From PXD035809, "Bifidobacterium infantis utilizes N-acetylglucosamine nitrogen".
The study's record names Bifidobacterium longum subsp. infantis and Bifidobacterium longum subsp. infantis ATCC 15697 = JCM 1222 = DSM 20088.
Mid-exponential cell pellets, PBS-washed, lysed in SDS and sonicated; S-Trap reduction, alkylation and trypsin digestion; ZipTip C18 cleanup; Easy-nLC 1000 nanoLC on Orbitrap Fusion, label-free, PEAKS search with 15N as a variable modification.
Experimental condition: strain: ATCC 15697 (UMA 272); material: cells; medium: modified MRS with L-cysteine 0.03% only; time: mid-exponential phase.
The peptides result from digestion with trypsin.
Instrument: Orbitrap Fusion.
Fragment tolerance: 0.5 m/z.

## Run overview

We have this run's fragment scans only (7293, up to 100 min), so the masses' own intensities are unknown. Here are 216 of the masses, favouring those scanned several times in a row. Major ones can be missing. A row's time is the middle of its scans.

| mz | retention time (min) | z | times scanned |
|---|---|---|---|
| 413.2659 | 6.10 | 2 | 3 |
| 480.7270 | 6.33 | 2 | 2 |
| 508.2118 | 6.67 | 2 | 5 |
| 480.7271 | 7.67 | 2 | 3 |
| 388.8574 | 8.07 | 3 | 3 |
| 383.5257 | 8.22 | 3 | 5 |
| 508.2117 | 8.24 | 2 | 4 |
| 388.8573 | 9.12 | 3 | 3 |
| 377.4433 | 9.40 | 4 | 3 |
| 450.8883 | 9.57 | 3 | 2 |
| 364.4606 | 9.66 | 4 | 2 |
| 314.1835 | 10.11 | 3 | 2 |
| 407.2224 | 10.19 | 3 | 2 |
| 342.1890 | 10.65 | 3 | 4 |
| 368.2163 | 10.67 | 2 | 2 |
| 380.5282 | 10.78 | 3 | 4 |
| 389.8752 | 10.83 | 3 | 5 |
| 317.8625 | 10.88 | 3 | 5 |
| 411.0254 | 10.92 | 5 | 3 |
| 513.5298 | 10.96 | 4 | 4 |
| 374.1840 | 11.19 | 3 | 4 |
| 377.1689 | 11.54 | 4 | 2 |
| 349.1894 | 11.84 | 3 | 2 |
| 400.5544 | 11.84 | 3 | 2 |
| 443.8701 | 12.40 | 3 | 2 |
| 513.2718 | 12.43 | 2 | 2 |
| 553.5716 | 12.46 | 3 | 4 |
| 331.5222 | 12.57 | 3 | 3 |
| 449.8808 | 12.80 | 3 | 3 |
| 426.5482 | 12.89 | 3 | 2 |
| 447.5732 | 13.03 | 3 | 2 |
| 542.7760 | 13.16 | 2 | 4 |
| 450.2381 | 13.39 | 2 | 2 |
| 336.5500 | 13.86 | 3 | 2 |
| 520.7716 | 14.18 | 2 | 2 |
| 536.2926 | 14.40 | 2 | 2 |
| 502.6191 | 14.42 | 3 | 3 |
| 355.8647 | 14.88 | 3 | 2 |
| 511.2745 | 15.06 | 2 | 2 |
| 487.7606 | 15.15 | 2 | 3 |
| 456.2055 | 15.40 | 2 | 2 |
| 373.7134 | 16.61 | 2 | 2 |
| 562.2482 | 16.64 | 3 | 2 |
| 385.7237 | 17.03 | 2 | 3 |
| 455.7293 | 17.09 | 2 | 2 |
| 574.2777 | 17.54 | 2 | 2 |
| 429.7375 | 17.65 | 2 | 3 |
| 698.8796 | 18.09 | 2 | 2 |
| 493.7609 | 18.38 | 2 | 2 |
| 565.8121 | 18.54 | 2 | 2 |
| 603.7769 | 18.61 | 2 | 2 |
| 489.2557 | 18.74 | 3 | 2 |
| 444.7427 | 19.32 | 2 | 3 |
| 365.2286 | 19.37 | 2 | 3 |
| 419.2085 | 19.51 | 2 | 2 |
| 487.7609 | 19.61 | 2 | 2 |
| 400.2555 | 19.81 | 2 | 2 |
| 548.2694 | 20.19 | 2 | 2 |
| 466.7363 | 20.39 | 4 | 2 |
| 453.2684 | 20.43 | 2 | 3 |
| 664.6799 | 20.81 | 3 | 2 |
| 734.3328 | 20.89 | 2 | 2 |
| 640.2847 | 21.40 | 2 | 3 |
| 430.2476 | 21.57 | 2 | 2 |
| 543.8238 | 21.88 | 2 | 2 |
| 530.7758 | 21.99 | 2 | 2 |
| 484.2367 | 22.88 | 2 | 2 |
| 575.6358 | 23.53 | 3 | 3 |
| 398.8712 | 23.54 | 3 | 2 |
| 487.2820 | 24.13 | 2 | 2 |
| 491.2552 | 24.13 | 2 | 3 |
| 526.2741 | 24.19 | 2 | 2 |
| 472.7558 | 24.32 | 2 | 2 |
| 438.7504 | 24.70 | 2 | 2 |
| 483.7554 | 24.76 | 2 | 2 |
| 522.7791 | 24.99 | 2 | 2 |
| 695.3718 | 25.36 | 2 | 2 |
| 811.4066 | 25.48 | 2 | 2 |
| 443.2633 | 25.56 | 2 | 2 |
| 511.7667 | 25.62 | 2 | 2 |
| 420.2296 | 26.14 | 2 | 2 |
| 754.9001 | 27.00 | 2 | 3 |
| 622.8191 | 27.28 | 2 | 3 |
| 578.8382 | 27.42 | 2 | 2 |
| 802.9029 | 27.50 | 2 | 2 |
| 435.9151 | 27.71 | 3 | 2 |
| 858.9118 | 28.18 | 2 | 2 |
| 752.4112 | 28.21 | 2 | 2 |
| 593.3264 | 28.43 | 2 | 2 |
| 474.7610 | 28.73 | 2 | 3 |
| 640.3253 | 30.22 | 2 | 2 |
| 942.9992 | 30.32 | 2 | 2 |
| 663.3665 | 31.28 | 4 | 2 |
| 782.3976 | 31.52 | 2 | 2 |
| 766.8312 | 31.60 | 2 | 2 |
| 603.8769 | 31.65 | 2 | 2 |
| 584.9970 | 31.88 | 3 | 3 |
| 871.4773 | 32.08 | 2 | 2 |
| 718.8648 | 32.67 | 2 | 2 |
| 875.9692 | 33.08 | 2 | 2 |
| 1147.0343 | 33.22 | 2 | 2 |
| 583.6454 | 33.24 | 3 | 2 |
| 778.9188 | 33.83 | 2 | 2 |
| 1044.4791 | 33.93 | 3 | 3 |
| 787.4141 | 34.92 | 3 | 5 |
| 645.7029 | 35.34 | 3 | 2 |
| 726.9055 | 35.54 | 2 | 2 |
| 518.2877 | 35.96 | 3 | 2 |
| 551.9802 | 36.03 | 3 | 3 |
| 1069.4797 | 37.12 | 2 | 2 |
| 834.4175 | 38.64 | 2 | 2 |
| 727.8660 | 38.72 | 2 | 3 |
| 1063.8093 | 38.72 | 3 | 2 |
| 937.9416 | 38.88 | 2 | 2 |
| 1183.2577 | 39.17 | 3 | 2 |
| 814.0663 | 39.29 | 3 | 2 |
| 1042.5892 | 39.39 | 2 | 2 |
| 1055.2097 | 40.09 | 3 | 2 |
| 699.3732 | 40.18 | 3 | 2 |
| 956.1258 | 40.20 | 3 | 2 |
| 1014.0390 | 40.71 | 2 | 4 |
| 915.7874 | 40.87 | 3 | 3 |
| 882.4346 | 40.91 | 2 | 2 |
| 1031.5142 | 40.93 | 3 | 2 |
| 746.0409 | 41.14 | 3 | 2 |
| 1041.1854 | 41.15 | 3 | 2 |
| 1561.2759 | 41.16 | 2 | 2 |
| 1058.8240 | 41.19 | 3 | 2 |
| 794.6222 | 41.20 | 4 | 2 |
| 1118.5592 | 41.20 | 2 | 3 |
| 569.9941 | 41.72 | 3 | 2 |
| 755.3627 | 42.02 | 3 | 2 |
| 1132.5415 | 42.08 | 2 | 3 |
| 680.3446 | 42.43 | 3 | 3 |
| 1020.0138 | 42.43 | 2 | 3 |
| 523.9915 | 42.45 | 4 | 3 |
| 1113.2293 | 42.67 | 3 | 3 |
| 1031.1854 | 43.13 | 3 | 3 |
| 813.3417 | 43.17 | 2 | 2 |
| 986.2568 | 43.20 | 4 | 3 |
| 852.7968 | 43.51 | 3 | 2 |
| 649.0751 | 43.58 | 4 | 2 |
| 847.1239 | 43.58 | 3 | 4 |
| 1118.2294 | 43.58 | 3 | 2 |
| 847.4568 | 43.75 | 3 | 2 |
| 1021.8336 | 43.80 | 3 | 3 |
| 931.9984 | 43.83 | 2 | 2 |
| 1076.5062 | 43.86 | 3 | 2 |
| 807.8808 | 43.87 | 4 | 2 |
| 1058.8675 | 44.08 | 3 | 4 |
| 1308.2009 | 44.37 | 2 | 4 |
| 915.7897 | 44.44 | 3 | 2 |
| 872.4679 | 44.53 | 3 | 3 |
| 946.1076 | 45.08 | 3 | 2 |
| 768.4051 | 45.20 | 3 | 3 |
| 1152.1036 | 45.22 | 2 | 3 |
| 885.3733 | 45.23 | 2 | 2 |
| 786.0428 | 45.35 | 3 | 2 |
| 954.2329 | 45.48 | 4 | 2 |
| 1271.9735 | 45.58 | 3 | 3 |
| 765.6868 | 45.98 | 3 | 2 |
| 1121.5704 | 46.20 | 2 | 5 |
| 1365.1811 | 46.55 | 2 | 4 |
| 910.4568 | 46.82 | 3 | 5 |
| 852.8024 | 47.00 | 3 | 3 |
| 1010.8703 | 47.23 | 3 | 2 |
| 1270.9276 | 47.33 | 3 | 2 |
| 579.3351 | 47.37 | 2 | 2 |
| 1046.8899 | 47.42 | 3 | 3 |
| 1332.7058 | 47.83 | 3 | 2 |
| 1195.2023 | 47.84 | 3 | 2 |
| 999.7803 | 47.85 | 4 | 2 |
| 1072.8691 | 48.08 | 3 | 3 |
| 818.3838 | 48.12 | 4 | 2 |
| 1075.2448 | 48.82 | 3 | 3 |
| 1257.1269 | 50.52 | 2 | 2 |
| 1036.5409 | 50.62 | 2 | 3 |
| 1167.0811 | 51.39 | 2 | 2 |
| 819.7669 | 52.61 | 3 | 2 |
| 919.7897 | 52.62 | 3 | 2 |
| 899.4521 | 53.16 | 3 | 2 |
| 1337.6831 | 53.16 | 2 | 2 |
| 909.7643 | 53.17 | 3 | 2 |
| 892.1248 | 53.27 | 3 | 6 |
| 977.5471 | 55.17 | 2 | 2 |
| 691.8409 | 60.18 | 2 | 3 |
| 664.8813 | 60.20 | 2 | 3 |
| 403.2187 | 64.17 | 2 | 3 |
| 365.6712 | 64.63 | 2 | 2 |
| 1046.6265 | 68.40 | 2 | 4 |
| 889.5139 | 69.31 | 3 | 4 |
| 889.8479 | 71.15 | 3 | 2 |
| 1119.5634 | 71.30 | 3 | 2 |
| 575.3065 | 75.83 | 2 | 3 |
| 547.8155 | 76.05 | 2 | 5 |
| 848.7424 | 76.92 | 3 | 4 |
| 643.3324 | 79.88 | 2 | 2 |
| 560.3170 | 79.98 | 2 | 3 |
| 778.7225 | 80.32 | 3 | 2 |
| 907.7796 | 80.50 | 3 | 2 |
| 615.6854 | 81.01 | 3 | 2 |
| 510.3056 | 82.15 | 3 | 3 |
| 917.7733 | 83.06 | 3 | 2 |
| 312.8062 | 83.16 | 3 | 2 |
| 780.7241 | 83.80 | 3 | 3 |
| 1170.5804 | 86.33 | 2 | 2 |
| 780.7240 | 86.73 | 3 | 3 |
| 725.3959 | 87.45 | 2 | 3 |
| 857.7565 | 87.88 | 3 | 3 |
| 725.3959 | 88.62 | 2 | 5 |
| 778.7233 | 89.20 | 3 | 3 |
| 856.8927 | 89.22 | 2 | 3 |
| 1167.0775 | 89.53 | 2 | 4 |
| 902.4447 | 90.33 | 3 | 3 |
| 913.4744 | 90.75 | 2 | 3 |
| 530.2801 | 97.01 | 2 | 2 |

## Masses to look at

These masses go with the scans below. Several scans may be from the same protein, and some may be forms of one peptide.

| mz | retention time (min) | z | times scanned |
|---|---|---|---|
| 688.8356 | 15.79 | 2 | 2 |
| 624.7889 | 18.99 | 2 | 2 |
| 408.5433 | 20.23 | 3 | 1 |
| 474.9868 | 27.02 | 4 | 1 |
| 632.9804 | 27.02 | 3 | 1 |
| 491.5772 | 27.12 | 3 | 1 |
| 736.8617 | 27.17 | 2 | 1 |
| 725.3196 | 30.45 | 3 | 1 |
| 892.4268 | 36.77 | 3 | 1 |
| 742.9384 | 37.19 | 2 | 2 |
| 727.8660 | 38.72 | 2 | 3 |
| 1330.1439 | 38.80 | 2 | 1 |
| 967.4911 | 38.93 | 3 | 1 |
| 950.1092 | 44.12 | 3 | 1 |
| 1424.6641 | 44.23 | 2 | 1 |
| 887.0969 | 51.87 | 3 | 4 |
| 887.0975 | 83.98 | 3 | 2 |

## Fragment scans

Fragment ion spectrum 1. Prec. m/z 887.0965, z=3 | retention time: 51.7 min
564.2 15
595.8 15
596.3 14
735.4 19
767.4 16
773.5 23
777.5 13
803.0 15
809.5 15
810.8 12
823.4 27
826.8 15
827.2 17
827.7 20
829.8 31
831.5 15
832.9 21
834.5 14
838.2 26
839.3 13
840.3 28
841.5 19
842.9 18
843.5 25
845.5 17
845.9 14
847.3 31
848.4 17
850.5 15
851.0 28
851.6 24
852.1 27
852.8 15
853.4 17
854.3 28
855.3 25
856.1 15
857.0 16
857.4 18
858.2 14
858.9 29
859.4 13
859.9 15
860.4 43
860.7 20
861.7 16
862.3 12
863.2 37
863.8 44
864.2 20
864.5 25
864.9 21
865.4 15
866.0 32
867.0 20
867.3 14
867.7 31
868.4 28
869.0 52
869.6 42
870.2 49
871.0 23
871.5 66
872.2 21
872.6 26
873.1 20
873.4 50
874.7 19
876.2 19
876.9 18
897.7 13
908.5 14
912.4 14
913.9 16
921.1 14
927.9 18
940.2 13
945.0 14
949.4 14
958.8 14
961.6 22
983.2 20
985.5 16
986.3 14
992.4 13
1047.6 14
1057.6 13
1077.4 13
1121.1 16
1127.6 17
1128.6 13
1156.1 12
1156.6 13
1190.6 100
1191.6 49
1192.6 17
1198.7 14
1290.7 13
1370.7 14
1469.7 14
Peptide matches:
1. TNDEAEIVLAAAGDVPTQEIMAASDK	90%
From: Fructose-6-phosphate phosphoketolase (Blon_1722, B7GSW8)
Peak assignments: y7 = 735.4; b7 = 773.5; b17++ = 834.5; y17++ = 838.2; b9 = 985.5; b11 = 1127.6; b11 13C = 1128.6; b23++ or y23-H2O++ = 1156.1; y11 = 1190.6; y11 13C = 1191.6; b12 = 1198.7; b14 = 1370.7

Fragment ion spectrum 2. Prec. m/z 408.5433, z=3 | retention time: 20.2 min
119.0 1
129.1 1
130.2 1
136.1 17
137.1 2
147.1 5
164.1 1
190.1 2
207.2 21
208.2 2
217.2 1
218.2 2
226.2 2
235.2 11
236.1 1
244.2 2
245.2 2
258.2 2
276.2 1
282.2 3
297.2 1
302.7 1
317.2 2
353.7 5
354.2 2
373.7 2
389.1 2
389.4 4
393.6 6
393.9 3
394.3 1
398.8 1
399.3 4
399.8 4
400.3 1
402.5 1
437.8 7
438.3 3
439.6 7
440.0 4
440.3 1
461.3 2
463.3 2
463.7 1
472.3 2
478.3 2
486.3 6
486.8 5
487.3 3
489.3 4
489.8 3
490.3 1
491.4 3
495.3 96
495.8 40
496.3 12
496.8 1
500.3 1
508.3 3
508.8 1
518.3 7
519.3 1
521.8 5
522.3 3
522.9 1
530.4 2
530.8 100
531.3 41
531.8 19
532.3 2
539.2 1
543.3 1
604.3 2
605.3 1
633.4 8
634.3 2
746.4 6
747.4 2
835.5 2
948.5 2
Peptide matches:
1. YADKIDELEK	99%
From: Fructose-6-phosphate phosphoketolase (Blon_1722, B7GSW8)
Peak assignments: Y immonium = 136.1; y1 = 147.1; a2 = 207.2; b2 = 235.2; b6++ = 353.7; y3 = 389.4; y7++ = 437.8; y8-H2O++ = 486.3; y8++ = 495.3; y4 = 518.3; y4 13C = 519.3; y9-H2O++ = 521.8; y9++ = 530.8; y5 = 633.4; y5 13C = 634.3; y6 = 746.4; y6 13C = 747.4; b7 = 835.5

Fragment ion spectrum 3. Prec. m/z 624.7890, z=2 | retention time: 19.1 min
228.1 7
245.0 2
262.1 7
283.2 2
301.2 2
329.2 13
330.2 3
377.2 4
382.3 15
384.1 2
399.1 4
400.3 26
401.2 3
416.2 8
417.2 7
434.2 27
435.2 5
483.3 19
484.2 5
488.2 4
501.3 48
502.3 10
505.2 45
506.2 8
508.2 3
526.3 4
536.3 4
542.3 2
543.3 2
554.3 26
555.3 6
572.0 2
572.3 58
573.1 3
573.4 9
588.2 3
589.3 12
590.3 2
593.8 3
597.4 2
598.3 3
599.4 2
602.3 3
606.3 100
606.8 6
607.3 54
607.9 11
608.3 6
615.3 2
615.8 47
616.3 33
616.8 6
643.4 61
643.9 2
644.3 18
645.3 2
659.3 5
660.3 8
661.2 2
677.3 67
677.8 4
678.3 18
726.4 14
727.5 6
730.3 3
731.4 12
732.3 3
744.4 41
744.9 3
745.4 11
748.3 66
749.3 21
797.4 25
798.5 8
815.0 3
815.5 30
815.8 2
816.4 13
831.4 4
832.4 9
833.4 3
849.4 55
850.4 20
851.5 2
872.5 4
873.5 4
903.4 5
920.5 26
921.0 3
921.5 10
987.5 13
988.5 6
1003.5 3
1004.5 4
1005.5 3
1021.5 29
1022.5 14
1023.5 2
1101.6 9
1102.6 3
Peptide matches:
1. GAVTATAATAGDNE	99%
From: Fructose-6-phosphate phosphoketolase (Blon_1722, B7GSW8)
Peak assignments: b3 = 228.1; y2 = 262.1; a4 = 301.2; b4 = 329.2; y3 = 377.2; b5-H2O = 382.3; b5 = 400.3; b5 13C = 401.2; y4-H2O = 416.2; y4 = 434.2; y4 13C = 435.2; b6-H2O = 483.3; b6-H2O 13C = 484.2; y5-NH3 = 488.2; b6 = 501.3; b6 13C = 502.3; y5 = 505.2; y5 13C = 506.2; b7-H2O = 554.3; b7-H2O 13C = 555.3; b7 = 572.3; y6-NH3 = 589.3; y6-NH3 13C = 590.3; y6 = 606.3; parent-H2O++ = 615.8; b8 = 643.4; y7-H2O = 659.3; y7-NH3 = 660.3; y7-NH3 13C = 661.2; y7 = 677.3; b9-H2O = 726.4; b9-H2O 13C = 727.5; y8-H2O = 730.3; y8-NH3 = 731.4; y8-NH3 13C = 732.3; b9 = 744.4; y8 = 748.3; y8 13C = 749.3; b10-H2O = 797.4; b10-H2O 13C = 798.5; b10 = 815.5; y9-H2O = 831.4; y9-NH3 = 832.4; y9-NH3 13C = 833.4; y9 = 849.4; y9 13C = 850.4; b11 = 872.5; y10-NH3 = 903.4; y10 = 920.5; b12 = 987.5; b12 13C = 988.5; y11-H2O = 1003.5; y11-NH3 = 1004.5; y11-NH3 13C = 1005.5; y11 = 1021.5; y11 13C = 1022.5; b13 = 1101.6

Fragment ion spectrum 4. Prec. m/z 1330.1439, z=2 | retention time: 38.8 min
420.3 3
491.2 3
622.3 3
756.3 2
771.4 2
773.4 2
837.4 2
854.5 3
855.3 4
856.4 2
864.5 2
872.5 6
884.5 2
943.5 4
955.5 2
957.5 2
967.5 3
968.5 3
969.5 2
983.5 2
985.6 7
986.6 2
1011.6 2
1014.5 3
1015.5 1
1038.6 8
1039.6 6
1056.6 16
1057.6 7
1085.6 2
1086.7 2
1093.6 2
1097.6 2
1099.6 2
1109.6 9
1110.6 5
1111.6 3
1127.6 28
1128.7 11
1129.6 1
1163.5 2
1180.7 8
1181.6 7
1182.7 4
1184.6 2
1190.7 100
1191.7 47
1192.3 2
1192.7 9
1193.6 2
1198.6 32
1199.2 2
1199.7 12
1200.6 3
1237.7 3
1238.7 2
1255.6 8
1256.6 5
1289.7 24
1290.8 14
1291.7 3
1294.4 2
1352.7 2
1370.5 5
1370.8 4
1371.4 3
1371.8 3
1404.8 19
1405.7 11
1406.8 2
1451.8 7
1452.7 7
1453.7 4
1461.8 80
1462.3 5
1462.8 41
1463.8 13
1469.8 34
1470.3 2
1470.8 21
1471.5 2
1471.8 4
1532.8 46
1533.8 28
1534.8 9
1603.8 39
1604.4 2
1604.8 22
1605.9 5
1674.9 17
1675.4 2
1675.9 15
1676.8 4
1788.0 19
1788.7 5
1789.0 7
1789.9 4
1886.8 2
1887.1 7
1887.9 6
The same neutral mass as scan 1, at another charge, but 13 min earlier. Shared peaks include that scan's b7, b9, b11, b12, b14 and y11.
Peptide matches:
1. TNDEAEIVLAAAGDVPTQEIMAASDK	99%
From: Fructose-6-phosphate phosphoketolase (Blon_1722, B7GSW8)
Peak assignments: y4 = 420.3; y5 = 491.2; y6 = 622.3; b7-NH3 = 756.3; b7 = 773.4; b8-H2O = 854.5; b8-NH3 = 855.3; b8-NH3 13C = 856.4; y8 = 864.5; b8 = 872.5; a9 = 957.5; b9-H2O = 967.5; b9-NH3 = 968.5; b9-NH3 13C = 969.5; b9 = 985.6; b9 13C = 986.6; b10-H2O = 1038.6; b10 = 1056.6; b10 13C = 1057.6; y10 = 1093.6; b11-H2O = 1109.6; b11 = 1127.6; b11 13C = 1128.7; b12-H2O = 1180.7; y11 = 1190.7; y11 13C = 1191.7; b12 = 1198.6; b13-H2O = 1237.7; b13 = 1255.6; b13 13C = 1256.6; y12 = 1289.7; y12 13C = 1290.8; b14-H2O = 1352.7; b14 = 1370.8; y13 = 1404.8; y13 13C = 1405.7; b15-H2O = 1451.8; b15-NH3 = 1452.7; b15-NH3 13C = 1453.7; y14 = 1461.8; b15 = 1469.8; y15 = 1532.8; y15 13C = 1533.8; y16 = 1603.8; y17 = 1674.9; y18 = 1788.0; y19 = 1887.1; y19 13C = 1887.9

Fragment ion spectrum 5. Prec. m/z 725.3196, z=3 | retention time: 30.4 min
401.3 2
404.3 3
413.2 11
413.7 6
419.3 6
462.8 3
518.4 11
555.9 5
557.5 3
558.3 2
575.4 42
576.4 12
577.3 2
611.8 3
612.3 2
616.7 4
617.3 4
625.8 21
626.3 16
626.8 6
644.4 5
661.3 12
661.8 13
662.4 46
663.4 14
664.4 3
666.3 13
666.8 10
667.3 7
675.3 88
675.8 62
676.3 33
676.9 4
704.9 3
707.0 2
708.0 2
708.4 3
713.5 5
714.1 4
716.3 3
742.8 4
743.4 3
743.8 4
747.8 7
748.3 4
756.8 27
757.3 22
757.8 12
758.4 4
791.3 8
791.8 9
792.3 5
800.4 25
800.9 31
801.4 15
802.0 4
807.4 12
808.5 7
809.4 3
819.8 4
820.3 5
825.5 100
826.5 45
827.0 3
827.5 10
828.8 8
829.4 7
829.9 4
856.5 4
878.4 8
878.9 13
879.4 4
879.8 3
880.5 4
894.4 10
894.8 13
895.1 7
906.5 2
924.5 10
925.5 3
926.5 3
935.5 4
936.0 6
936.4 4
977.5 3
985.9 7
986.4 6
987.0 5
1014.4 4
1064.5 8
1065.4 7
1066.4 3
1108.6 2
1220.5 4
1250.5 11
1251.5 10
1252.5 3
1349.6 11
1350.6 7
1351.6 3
Peptide matches:
1. GYDHPDYTDWVYSGVNTGK	99%
From: Fructose-6-phosphate phosphoketolase (Blon_1722, B7GSW8)
Peak assignments: y4-H2O = 401.3; y8++ = 413.2; y4 = 419.3; y9++ = 462.8; y5 = 518.4; y10++ = 555.9; y6 = 575.4; y6 13C = 576.4; b10++ = 625.8; y7-H2O = 644.4; y7 = 662.4; y7 13C = 663.4; b11-H2O++ = 666.3; b11++ = 675.3; b12++ = 756.8; b13++ = 800.4; y8-H2O = 807.4; y8 = 825.5; y8 13C = 826.5; y9 = 924.5; y9 13C = 925.5; b16++ = 935.5; b17++ = 985.9; b9 = 1064.5; b10 = 1250.5; b10 13C = 1251.5; b11 = 1349.6; b11 13C = 1350.6

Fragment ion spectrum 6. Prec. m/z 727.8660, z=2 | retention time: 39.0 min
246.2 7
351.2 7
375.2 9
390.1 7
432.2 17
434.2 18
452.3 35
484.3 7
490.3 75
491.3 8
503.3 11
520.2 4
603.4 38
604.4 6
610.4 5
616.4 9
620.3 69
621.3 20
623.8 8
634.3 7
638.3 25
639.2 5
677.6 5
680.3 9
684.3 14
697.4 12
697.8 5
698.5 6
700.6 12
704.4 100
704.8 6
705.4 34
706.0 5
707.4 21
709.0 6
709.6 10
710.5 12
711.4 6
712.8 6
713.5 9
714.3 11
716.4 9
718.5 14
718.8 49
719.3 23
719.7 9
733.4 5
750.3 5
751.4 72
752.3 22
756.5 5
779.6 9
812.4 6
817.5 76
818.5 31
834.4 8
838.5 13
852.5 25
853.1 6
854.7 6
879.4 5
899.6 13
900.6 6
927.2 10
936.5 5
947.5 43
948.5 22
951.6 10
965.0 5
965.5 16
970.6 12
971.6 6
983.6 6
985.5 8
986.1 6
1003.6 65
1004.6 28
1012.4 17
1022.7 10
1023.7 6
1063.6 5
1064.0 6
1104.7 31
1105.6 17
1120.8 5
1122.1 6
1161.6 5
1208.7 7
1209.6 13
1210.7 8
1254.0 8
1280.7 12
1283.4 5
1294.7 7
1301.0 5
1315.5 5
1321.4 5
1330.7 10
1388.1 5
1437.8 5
Peptide matches:
1. [Gln->pyro-Glu]-QPAATWLTLDEAR	99%
From: Fructose-6-phosphate phosphoketolase (Blon_1722, B7GSW8)
Peak assignments: y2 = 246.2; b4 = 351.2; y3 = 375.2; b5-H2O = 434.2; b5 = 452.3; y4 = 490.3; y4 13C = 491.3; y5 = 603.4; y5 13C = 604.4; a6 = 610.4; b6-H2O = 620.3; b6-H2O 13C = 621.3; b6 = 638.3; b6 13C = 639.2; y6 = 704.4; parent-H2O++ = 718.8; b7-H2O = 733.4; b7 = 751.4; b7 13C = 752.3; y7 = 817.5; y7 13C = 818.5; b8-H2O = 834.4; b8 = 852.5; b9-H2O = 947.5; b9 = 965.5; y8-H2O = 985.5; y8 = 1003.6; y8 13C = 1004.6; b10-NH3 = 1063.6; y9 = 1104.7; y9 13C = 1105.6; b11 = 1209.6; b11 13C = 1210.7; b12 = 1280.7

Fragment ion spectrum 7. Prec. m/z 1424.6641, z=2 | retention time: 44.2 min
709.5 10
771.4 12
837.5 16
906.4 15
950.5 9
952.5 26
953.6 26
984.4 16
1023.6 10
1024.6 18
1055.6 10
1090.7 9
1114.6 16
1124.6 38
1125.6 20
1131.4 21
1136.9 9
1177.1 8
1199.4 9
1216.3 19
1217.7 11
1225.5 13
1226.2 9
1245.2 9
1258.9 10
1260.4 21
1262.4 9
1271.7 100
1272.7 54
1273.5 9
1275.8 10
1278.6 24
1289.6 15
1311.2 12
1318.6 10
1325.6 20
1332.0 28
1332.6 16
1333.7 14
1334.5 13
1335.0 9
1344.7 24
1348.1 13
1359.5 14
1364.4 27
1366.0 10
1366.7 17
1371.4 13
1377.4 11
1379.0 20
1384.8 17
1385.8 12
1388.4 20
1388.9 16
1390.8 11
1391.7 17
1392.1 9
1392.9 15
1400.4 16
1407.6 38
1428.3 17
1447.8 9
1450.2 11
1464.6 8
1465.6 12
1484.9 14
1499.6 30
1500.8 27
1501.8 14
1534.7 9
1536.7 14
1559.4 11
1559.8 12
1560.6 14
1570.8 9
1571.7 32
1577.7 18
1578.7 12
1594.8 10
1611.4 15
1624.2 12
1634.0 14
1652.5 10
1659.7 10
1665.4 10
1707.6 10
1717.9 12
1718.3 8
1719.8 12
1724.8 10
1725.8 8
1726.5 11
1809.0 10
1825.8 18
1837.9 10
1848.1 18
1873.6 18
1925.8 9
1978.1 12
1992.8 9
Peptide matches:
1. ENDEALSNEEFADIFTADKPVLFAY	99%
From: Fructose-6-phosphate phosphoketolase (Blon_1722, B7GSW8)
Peak assignments: y6 = 709.5; y7 = 837.5; y8 = 952.5; b9-H2O = 984.4; y9 = 1023.6; y10 = 1124.6; y10 13C = 1125.6; b10 = 1131.4; b11-H2O = 1260.4; y11 = 1271.7; y11 13C = 1272.7; b11 = 1278.6; y12 = 1384.8; y12 13C = 1385.8; b13 = 1464.6; y13 = 1499.6; y13 13C = 1500.8; y14 = 1570.8; b14 = 1577.7; b14 13C = 1578.7; y15 = 1717.9; b15 = 1724.8; b15 13C = 1725.8; b16 = 1825.8

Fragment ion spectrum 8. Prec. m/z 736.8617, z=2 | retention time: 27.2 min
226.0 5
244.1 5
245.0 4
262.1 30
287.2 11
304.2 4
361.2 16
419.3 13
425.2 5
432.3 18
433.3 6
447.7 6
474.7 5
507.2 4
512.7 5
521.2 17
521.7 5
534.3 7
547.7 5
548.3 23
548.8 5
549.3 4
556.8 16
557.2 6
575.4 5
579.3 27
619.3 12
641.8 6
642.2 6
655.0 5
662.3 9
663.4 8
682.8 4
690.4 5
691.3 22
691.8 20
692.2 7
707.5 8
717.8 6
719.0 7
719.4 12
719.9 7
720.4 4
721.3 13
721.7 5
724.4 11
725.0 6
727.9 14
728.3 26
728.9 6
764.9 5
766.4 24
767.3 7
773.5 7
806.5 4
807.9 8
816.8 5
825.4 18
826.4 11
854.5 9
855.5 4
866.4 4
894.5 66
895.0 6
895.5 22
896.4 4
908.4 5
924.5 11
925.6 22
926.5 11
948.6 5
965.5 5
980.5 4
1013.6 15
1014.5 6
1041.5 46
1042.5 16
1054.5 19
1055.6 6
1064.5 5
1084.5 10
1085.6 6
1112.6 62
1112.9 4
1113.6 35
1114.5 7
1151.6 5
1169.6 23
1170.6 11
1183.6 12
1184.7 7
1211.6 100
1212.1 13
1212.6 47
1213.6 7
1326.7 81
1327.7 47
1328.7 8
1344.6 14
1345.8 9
Peptide matches:
1. FRDEAFQFAVDK	99%
From: Fructose-6-phosphate phosphoketolase (Blon_1722, B7GSW8)
Peak assignments: y2-H2O = 244.1; y2 = 262.1; b2-NH3 = 287.2; b2 = 304.2; y3 = 361.2; b3 = 419.3; y4 = 432.3; y4 13C = 433.3; b4 = 548.3; b9++ = 556.8; y5 = 579.3; b5 = 619.3; y6-NH3 = 690.4; y6 = 707.5; parent-H2O++ = 727.9; b6 = 766.4; b6 13C = 767.3; y7 = 854.5; y7 13C = 855.5; b7 = 894.5; y8-NH3 = 908.4; y8 = 925.6; y8 13C = 926.5; b8 = 1041.5; b8 13C = 1042.5; y9 = 1054.5; y9 13C = 1055.6; a9 = 1084.5; b9 = 1112.6; y10-H2O = 1151.6; y10 = 1169.6; y10 13C = 1170.6; a10 = 1183.6; b10 = 1211.6; b11 = 1326.7; b11 13C = 1327.7

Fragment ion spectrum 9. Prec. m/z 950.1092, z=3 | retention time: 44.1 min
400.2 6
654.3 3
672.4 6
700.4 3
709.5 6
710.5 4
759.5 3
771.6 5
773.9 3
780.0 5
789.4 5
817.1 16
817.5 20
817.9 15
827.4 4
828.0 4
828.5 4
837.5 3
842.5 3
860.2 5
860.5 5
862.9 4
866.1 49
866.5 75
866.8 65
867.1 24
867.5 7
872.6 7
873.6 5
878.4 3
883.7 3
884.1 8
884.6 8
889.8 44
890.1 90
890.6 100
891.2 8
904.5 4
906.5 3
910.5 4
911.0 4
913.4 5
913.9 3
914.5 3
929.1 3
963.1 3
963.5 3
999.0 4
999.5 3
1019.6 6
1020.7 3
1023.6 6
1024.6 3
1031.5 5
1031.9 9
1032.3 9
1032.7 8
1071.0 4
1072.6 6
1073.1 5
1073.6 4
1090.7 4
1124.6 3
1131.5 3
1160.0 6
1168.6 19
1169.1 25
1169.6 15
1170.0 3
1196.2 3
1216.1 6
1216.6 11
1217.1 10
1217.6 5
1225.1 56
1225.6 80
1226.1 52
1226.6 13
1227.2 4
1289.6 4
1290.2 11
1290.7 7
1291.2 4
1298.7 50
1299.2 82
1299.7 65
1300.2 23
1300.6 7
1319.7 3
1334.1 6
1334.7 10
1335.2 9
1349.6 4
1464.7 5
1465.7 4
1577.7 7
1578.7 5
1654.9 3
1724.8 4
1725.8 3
The same neutral mass as scan 7, in a different charge state and at about the same time. Recurring here: scan 7's b10, b13, b14, b15, y6, y7, y9 and y10.
Peptide matches:
1. ENDEALSNEEFADIFTADKPVLFAY	90%
From: Fructose-6-phosphate phosphoketolase (Blon_1722, B7GSW8)
Peak assignments: y3 = 400.2; b6-H2O = 654.3; b6 = 672.4; y6 = 709.5; y6 13C = 710.5; b14++ = 789.4; y7 = 837.5; b15++ = 862.9; b16++ = 913.4; y9 = 1023.6; y9 13C = 1024.6; y10 = 1124.6; b10 = 1131.5; b21++ = 1168.6; b22++ = 1225.1; b23++ = 1298.7; b24++ = 1334.1; b12 = 1349.6; b13 = 1464.7; b13 13C = 1465.7; b14 = 1577.7; b14 13C = 1578.7; b15 = 1724.8; b15 13C = 1725.8

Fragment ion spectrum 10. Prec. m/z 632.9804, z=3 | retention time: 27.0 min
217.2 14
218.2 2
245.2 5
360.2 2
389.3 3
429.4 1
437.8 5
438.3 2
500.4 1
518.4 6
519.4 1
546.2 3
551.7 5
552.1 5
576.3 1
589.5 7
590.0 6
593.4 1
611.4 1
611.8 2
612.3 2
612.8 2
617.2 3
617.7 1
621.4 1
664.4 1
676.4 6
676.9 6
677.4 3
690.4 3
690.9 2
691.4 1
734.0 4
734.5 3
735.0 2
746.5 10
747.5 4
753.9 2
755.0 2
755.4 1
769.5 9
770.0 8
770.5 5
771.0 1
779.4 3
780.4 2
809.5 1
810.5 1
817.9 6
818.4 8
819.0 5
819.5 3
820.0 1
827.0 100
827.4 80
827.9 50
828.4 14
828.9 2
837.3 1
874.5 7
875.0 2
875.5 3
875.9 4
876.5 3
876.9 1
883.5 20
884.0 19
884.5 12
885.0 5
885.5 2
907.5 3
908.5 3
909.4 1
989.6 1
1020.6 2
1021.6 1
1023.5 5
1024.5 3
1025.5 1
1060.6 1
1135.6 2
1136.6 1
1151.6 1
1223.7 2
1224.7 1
Relative to scan 2, this peptide measures about 673.31 Da heavier. Shared peaks include that scan's y3, y4, y6 and y7++. Moved by the same mass, divided by the ion's charge: that scan's b2 to 908.5 (b8 here), b6++ to 690.4 (b12++ here).
Peptide matches:
1. MIDADKYADKIDELEK	99%
From: Fructose-6-phosphate phosphoketolase (Blon_1722, B7GSW8)
Peak assignments: a2 = 217.2; b2 = 245.2; b3 = 360.2; y3 = 389.3; y7++ = 437.8; y4 = 518.4; y4 13C = 519.4; b5 = 546.2; y11++ = 676.4; b12++ = 690.4; y12++ = 734.0; y6 = 746.5; y6 13C = 747.5; y13++ = 769.5; y14-H2O++ = 817.9; y14++ = 827.0; y7 = 874.5; b15++ = 875.9; y15++ = 883.5; b8 = 908.5; b8 13C = 909.4; y8 = 989.6; b9 = 1023.5; b9 13C = 1024.5

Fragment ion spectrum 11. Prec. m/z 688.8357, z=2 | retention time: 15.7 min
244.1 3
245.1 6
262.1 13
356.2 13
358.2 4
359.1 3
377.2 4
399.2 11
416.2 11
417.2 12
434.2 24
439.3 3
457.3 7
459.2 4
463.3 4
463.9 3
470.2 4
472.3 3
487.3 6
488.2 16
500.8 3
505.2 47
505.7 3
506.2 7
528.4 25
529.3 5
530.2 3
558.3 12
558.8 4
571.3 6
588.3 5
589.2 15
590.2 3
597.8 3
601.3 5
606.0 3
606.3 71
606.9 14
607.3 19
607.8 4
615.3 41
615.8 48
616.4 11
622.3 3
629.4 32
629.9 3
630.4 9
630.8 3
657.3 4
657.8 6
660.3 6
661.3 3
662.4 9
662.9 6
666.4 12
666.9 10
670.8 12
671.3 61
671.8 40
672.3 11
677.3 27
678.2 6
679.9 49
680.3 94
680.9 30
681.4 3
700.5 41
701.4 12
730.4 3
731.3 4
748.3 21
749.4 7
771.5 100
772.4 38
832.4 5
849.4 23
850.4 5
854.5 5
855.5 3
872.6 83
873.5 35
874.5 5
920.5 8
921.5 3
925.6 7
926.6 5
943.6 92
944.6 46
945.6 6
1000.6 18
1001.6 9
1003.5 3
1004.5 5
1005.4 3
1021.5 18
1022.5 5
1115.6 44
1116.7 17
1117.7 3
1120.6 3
Relative to scan 3, the neutral mass is about 128.09 Da heavier. The peaks in common include that scan's y4, y5, y6, y7, y8, y9, y10 and y11. Shifted by that mass: scan 3's b3 to 356.2 (b4 here), b4 to 457.3 (b5 here), b5 to 528.4 (b6 here), b6 to 629.4 (b7 here), b7 to 700.5 (b8 here).
Peptide matches:
1. KGAVTATAATAGDNE	99%
From: Fructose-6-phosphate phosphoketolase (Blon_1722, B7GSW8)
Peak assignments: y2-H2O = 244.1; y2-NH3 = 245.1; y2 = 262.1; b4 = 356.2; y3 = 377.2; y4-H2O = 416.2; y4-NH3 = 417.2; y4 = 434.2; b5-H2O = 439.3; b5 = 457.3; y5-H2O = 487.3; y5-NH3 = 488.2; y5 = 505.2; b6 = 528.4; b6 13C = 529.3; b13++ = 558.3; y6-H2O = 588.3; y6-NH3 = 589.2; y6-NH3 13C = 590.2; y6 = 606.3; b14++ = 615.3; b7 = 629.4; y7-NH3 = 660.3; y7-NH3 13C = 661.3; y7 = 677.3; y7 13C = 678.2; parent-H2O++ = 679.9; b8 = 700.5; b8 13C = 701.4; y8-H2O = 730.4; y8 = 748.3; y8 13C = 749.4; b9 = 771.5; b9 13C = 772.4; y9-NH3 = 832.4; y9 = 849.4; y9 13C = 850.4; b10-H2O = 854.5; b10 = 872.6; b10 13C = 873.5; y10 = 920.5; y10 13C = 921.5; b11-H2O = 925.6; b11 = 943.6; b11 13C = 944.6; b12 = 1000.6; b12 13C = 1001.6; y11-H2O = 1003.5; y11-NH3 = 1004.5; y11-NH3 13C = 1005.4; y11 = 1021.5; y11 13C = 1022.5; b13 = 1115.6; b13 13C = 1116.7; y12 = 1120.6

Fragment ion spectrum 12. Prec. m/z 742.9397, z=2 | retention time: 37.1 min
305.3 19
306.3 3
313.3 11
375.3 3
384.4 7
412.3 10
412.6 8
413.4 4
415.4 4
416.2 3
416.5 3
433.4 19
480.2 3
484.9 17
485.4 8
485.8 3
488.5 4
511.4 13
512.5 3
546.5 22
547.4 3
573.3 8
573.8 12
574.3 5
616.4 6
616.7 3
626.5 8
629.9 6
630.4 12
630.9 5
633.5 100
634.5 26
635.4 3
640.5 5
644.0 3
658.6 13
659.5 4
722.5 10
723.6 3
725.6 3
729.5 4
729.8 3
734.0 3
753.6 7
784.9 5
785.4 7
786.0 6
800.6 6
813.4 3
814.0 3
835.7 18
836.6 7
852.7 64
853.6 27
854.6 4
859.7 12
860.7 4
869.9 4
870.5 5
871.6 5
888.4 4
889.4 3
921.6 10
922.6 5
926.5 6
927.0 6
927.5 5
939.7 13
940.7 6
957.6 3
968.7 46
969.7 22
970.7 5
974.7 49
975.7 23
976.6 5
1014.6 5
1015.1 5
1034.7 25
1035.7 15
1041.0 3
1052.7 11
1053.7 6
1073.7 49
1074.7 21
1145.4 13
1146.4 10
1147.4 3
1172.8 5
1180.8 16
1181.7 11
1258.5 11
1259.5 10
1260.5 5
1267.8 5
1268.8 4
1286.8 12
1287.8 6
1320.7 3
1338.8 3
Peptide matches:
1. VVNVVDLLSLQSAK	99%
From: Fructose-6-phosphate phosphoketolase (Blon_1722, B7GSW8)
Peak assignments: y3 = 305.3; b3 = 313.3; a4 = 384.4; b4 = 412.3; y4-H2O = 415.4; y4 = 433.4; b5 = 511.4; b5 13C = 512.5; y5 = 546.5; y5 13C = 547.4; b6 = 626.5; y6 = 633.5; y6 13C = 634.5; y12++ = 644.0; b7-NH3 = 722.5; b7-NH3 13C = 723.6; b8-NH3 = 835.7; b8-NH3 13C = 836.6; b8 = 852.7; b8 13C = 853.6; y8 = 859.7; y8 13C = 860.7; b9-H2O = 921.6; b9 = 939.7; b9 13C = 940.7; y9 = 974.7; y9 13C = 975.7; b10-H2O = 1034.7; b10-H2O 13C = 1035.7; b10 = 1052.7; b10 13C = 1053.7; y10 = 1073.7; y10 13C = 1074.7; y11 = 1172.8; b11 = 1180.8; b11 13C = 1181.7; b12 = 1267.8; y12 = 1286.8; y12 13C = 1287.8; b13 = 1338.8

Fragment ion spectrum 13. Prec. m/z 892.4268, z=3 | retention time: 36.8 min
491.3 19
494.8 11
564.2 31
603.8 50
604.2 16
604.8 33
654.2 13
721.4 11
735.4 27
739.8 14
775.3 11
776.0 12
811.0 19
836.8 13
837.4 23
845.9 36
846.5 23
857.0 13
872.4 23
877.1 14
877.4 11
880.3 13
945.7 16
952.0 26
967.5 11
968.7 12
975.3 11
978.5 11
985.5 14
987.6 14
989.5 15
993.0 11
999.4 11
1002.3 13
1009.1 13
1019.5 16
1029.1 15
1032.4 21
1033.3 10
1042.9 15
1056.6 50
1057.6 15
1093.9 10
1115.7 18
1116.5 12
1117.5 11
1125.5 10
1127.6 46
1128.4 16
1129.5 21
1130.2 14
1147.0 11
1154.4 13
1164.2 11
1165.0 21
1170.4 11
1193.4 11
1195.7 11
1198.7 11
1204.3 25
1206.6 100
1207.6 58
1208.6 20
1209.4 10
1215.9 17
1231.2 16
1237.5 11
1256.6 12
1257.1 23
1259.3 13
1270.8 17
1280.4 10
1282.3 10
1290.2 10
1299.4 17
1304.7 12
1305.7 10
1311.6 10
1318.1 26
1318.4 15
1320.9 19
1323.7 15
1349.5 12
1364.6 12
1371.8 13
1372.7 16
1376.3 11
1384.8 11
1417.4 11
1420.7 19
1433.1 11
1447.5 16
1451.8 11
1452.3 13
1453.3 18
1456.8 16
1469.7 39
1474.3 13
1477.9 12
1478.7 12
Relative to scan 4, the neutral mass is about 15.99 Da heavier. The peaks in common include that scan's b8, b9, b10, b11, b12, b15 and y5. Moved by the same mass: that scan's y11 to 1206.6, y13 to 1420.7.
Peptide matches:
1. TNDEAEIVLAAAGDVPTQEIM[Oxidation]AASDK	90%
From: Fructose-6-phosphate phosphoketolase (Blon_1722, B7GSW8)
Peak assignments: y5 = 491.3; y11++ = 603.8; b15++ = 735.4; y17++ = 845.9; b8 = 872.4; y19++ = 952.0; b9-H2O = 967.5; b9 = 985.5; b10 = 1056.6; b10 13C = 1057.6; b11 = 1127.6; b23++ or y23-H2O++ = 1164.2; b12 = 1198.7; y11 = 1206.6; y13 = 1420.7; b15 = 1469.7

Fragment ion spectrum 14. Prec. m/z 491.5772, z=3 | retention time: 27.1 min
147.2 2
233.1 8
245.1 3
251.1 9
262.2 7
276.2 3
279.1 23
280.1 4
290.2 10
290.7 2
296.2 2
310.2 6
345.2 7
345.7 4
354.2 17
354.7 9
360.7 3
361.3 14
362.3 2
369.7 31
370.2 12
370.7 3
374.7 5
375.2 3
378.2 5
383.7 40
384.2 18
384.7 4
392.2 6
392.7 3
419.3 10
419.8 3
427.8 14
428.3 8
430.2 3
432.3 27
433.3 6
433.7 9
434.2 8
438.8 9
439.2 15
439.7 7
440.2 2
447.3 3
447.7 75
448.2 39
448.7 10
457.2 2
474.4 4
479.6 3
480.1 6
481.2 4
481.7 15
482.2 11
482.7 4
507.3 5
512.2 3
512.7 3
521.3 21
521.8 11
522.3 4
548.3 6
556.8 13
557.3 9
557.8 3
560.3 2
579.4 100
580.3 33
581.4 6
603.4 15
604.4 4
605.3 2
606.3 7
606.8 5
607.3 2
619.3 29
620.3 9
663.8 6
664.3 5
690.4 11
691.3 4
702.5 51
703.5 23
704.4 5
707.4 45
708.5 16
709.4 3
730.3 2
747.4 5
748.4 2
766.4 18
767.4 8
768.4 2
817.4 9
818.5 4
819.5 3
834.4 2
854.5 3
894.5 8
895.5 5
The same neutral mass as scan 8, at another charge and at about the same time. Shared peaks include scan 8's b7, b9++, y2, y3, y4, y5, y6 and y7.
Peptide matches:
1. FRDEAFQFAVDK	99%
From: Fructose-6-phosphate phosphoketolase (Blon_1722, B7GSW8)
Peak assignments: y1 = 147.2; y2 = 262.2; y5++ = 290.2; y6++ = 354.2; y3 = 361.3; y3 13C = 362.3; b6++ = 383.7; b3 = 419.3; y7++ = 427.8; y4 = 432.3; y4 13C = 433.3; b7-H2O++ = 438.8; b7++ = 447.7; b8++ = 521.3; b4 = 548.3; b9++ = 556.8; y5 = 579.4; y5 13C = 580.3; b10++ = 606.3; b5 = 619.3; b5 13C = 620.3; y6-NH3 = 690.4; y6-NH3 13C = 691.3; y6 = 707.4; y6 13C = 708.5; b6 = 766.4; b6 13C = 767.4; y7 = 854.5; b7 = 894.5; b7 13C = 895.5

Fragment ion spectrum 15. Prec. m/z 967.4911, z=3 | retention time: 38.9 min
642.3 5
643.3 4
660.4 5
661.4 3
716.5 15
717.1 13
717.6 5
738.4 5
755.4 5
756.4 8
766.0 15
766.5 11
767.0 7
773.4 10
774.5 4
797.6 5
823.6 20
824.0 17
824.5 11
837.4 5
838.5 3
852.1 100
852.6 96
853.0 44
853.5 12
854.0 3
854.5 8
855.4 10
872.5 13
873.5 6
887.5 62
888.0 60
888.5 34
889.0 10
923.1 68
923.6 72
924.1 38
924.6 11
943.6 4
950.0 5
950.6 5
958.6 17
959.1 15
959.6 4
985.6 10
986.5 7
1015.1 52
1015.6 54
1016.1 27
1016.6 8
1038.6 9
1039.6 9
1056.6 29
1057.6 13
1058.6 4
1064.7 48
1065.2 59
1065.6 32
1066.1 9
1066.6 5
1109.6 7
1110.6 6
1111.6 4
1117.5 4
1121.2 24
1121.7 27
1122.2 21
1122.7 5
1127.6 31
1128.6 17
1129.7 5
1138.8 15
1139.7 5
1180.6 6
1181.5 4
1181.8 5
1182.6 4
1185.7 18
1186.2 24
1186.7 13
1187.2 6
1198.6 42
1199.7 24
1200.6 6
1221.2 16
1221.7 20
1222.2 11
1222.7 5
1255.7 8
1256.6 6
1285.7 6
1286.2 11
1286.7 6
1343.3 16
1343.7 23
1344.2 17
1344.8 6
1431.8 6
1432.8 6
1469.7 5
Compared with scan 4, the neutral mass is about 241.18 Da heavier. Shared peaks include scan 4's b7, b8, b9, b10, b11, b12, b13 and b15. Shifted by that mass: that scan's y11 to 1431.8 (y13 here).
Peptide matches:
1. TNDEAEIVLAAAGDVPTQEIMAASDKLK	99%
From: Fructose-6-phosphate phosphoketolase (Blon_1722, B7GSW8)
Peak assignments: b6-H2O = 642.3; b6 = 660.4; y13++ = 716.5; b7-H2O = 755.4; b7-NH3 = 756.4; y14++ = 766.0; b7 = 773.4; b7 13C = 774.5; y15++ = 823.6; y16++ = 852.1; b8-NH3 = 855.4; b8 = 872.5; b8 13C = 873.5; y17++ = 887.5; y18++ = 923.1; y19++ or y9-H2O = 958.6; b9 = 985.6; b9 13C = 986.5; y20++ = 1015.1; b10-H2O = 1038.6; b10 = 1056.6; b10 13C = 1057.6; y21++ = 1064.7; b11-H2O = 1109.6; b11 = 1127.6; b11 13C = 1128.6; b12-H2O = 1180.6; b12-H2O 13C = 1181.5; y23++ = 1185.7; b12 = 1198.6; y24++ = 1221.2; b13 = 1255.7; b13 13C = 1256.6; y25++ = 1285.7; y26++ = 1343.3; y13 = 1431.8; y13 13C = 1432.8; b15 = 1469.7

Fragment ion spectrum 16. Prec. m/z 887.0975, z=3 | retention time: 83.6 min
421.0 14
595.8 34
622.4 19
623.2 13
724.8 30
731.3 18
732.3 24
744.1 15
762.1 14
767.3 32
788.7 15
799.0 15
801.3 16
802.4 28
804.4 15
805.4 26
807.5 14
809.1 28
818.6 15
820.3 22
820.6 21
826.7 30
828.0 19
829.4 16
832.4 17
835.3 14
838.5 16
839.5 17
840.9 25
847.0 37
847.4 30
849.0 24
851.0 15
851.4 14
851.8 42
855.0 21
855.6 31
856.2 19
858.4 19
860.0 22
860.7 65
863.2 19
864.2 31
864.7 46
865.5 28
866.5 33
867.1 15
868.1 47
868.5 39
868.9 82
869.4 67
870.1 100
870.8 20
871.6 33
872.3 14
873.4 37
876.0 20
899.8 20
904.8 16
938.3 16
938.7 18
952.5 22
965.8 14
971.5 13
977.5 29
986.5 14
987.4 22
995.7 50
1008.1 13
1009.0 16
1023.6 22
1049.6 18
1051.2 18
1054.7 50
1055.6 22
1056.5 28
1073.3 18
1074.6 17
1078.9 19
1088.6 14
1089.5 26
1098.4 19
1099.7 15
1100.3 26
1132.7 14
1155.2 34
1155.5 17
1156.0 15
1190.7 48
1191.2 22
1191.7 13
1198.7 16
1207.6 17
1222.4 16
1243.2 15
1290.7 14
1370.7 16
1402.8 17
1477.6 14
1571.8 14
Same neutral mass as scan 4, in a different charge state, but 45 min later. Shared peaks include that scan's b12, b14, y6, y8 and y11.
Peptide matches:
1. TNDEAEIVLAAAGDVPTQEIMAASDK	90%
From: Fructose-6-phosphate phosphoketolase (Blon_1722, B7GSW8)
Peak assignments: y11++ = 595.8; y6 = 622.4; y15++ = 767.3; y16++ = 802.4; y8 = 864.7; y8 13C = 865.5; y11 = 1190.7; b12 = 1198.7; b14 = 1370.7

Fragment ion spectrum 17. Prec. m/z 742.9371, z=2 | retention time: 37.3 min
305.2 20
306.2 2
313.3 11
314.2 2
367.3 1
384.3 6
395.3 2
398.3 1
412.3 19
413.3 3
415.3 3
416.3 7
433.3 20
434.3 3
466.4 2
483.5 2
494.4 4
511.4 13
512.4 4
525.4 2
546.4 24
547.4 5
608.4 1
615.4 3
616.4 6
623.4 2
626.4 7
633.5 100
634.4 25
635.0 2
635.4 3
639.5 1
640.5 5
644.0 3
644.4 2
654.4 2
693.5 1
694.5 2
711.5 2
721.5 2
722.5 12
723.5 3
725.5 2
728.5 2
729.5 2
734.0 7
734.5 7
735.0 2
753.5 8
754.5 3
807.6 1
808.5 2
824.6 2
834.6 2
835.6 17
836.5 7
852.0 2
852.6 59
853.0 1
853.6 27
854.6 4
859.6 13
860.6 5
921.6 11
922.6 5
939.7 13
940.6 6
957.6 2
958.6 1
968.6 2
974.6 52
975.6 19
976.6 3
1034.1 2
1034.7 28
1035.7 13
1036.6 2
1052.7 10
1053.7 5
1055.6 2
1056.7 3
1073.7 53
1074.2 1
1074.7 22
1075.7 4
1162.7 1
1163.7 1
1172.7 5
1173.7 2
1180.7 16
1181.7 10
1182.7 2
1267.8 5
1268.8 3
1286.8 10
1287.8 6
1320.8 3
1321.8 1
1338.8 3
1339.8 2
Same precursor as scan 12 and at about the same time. The peaks in common include that scan's y5, y6, y8, y9, y10, y11, y12 and y12++.
Peptide matches:
1. VVNVVDLLSLQSAK	99%
From: Fructose-6-phosphate phosphoketolase (Blon_1722, B7GSW8)
Peak assignments: y3 = 305.2; b3 = 313.3; a4 = 384.3; b4 = 412.3; b4 13C = 413.3; y4-H2O = 415.3; y4-NH3 = 416.3; y4 = 433.3; y4 13C = 434.3; b5-NH3 = 494.4; b5 = 511.4; b5 13C = 512.4; y5 = 546.4; y5 13C = 547.4; y6-H2O = 615.4; y6-NH3 = 616.4; b6 = 626.4; y6 = 633.5; y6 13C = 634.4; y12++ = 644.0; b7-H2O = 721.5; b7-NH3 = 722.5; b7-NH3 13C = 723.5; y7-H2O = 728.5; parent-H2O++ = 734.0; a8 = 824.6; b8-H2O = 834.6; b8-NH3 = 835.6; b8-NH3 13C = 836.5; b8 = 852.6; y8 = 859.6; y8 13C = 860.6; b9-H2O = 921.6; b9 = 939.7; b9 13C = 940.6; y9 = 974.6; y9 13C = 975.6; b10-H2O = 1034.7; b10 = 1052.7; b10 13C = 1053.7; y10-NH3 = 1056.7; y10 = 1073.7; y11 = 1172.7; y11 13C = 1173.7; b11 = 1180.7; b11 13C = 1181.7; b12 = 1267.8; y12 = 1286.8; y12 13C = 1287.8; b13-H2O = 1320.8; b13 = 1338.8; b13 13C = 1339.8

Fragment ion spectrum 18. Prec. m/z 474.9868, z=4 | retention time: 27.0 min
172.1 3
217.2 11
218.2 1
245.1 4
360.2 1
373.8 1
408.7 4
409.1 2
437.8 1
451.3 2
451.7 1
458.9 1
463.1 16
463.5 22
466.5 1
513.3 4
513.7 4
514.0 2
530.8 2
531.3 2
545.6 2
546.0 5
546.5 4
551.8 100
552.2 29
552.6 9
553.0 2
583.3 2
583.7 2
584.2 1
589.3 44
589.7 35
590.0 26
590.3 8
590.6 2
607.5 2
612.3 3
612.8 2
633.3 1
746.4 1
Peptide matches:
1. MIDADKYADKIDELEK	99%
From: Fructose-6-phosphate phosphoketolase (Blon_1722, B7GSW8)
Peak assignments: a2 = 217.2; b2 = 245.1; y10+++ = 408.7; y11+++ = 451.3; y13+++ = 513.3; y9++ = 530.8; b5 = 546.5; y14+++ = 551.8; y15+++ = 589.3; y10++ = 612.3

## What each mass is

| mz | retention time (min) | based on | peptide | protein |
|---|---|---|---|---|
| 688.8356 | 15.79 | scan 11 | KGAVTATAATAGDNE | Fructose-6-phosphate phosphoketolase (B7GSW8) |
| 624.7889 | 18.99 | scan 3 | GAVTATAATAGDNE | Fructose-6-phosphate phosphoketolase (B7GSW8) |
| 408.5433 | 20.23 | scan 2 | YADKIDELEK | Fructose-6-phosphate phosphoketolase (B7GSW8) |
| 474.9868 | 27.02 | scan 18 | MIDADKYADKIDELEK | Fructose-6-phosphate phosphoketolase (B7GSW8) |
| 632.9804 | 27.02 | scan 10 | MIDADKYADKIDELEK | Fructose-6-phosphate phosphoketolase (B7GSW8) |
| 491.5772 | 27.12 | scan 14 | FRDEAFQFAVDK | Fructose-6-phosphate phosphoketolase (B7GSW8) |
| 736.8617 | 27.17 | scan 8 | FRDEAFQFAVDK | Fructose-6-phosphate phosphoketolase (B7GSW8) |
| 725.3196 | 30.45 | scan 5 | GYDHPDYTDWVYSGVNTGK | Fructose-6-phosphate phosphoketolase (B7GSW8) |
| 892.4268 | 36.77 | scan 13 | TNDEAEIVLAAAGDVPTQEIM[Oxidation]AASDK | Fructose-6-phosphate phosphoketolase (B7GSW8) |
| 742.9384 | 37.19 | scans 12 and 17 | VVNVVDLLSLQSAK | Fructose-6-phosphate phosphoketolase (B7GSW8) |
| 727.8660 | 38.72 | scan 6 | [Gln->pyro-Glu]-QPAATWLTLDEAR | Fructose-6-phosphate phosphoketolase (B7GSW8) |
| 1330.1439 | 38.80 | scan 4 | TNDEAEIVLAAAGDVPTQEIMAASDK | Fructose-6-phosphate phosphoketolase (B7GSW8) |
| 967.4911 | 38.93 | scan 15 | TNDEAEIVLAAAGDVPTQEIMAASDKLK | Fructose-6-phosphate phosphoketolase (B7GSW8) |
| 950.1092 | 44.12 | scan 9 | ENDEALSNEEFADIFTADKPVLFAY | Fructose-6-phosphate phosphoketolase (B7GSW8) |
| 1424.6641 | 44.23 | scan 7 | ENDEALSNEEFADIFTADKPVLFAY | Fructose-6-phosphate phosphoketolase (B7GSW8) |
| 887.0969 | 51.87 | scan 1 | TNDEAEIVLAAAGDVPTQEIMAASDK | Fructose-6-phosphate phosphoketolase (B7GSW8) |
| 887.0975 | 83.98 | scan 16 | TNDEAEIVLAAAGDVPTQEIMAASDK | Fructose-6-phosphate phosphoketolase (B7GSW8) |

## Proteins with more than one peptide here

- Scans 1, 2, 3, 4, 5, 6, 7, 8, 9, 10, 11, 12, 13, 14, 15, 16, 17 and 18: 11 peptides of Fructose-6-phosphate phosphoketolase (Blon_1722, B7GSW8). These scans cover residues 606-618, 636-663, 671-709 and 764-825 of its 825 residues.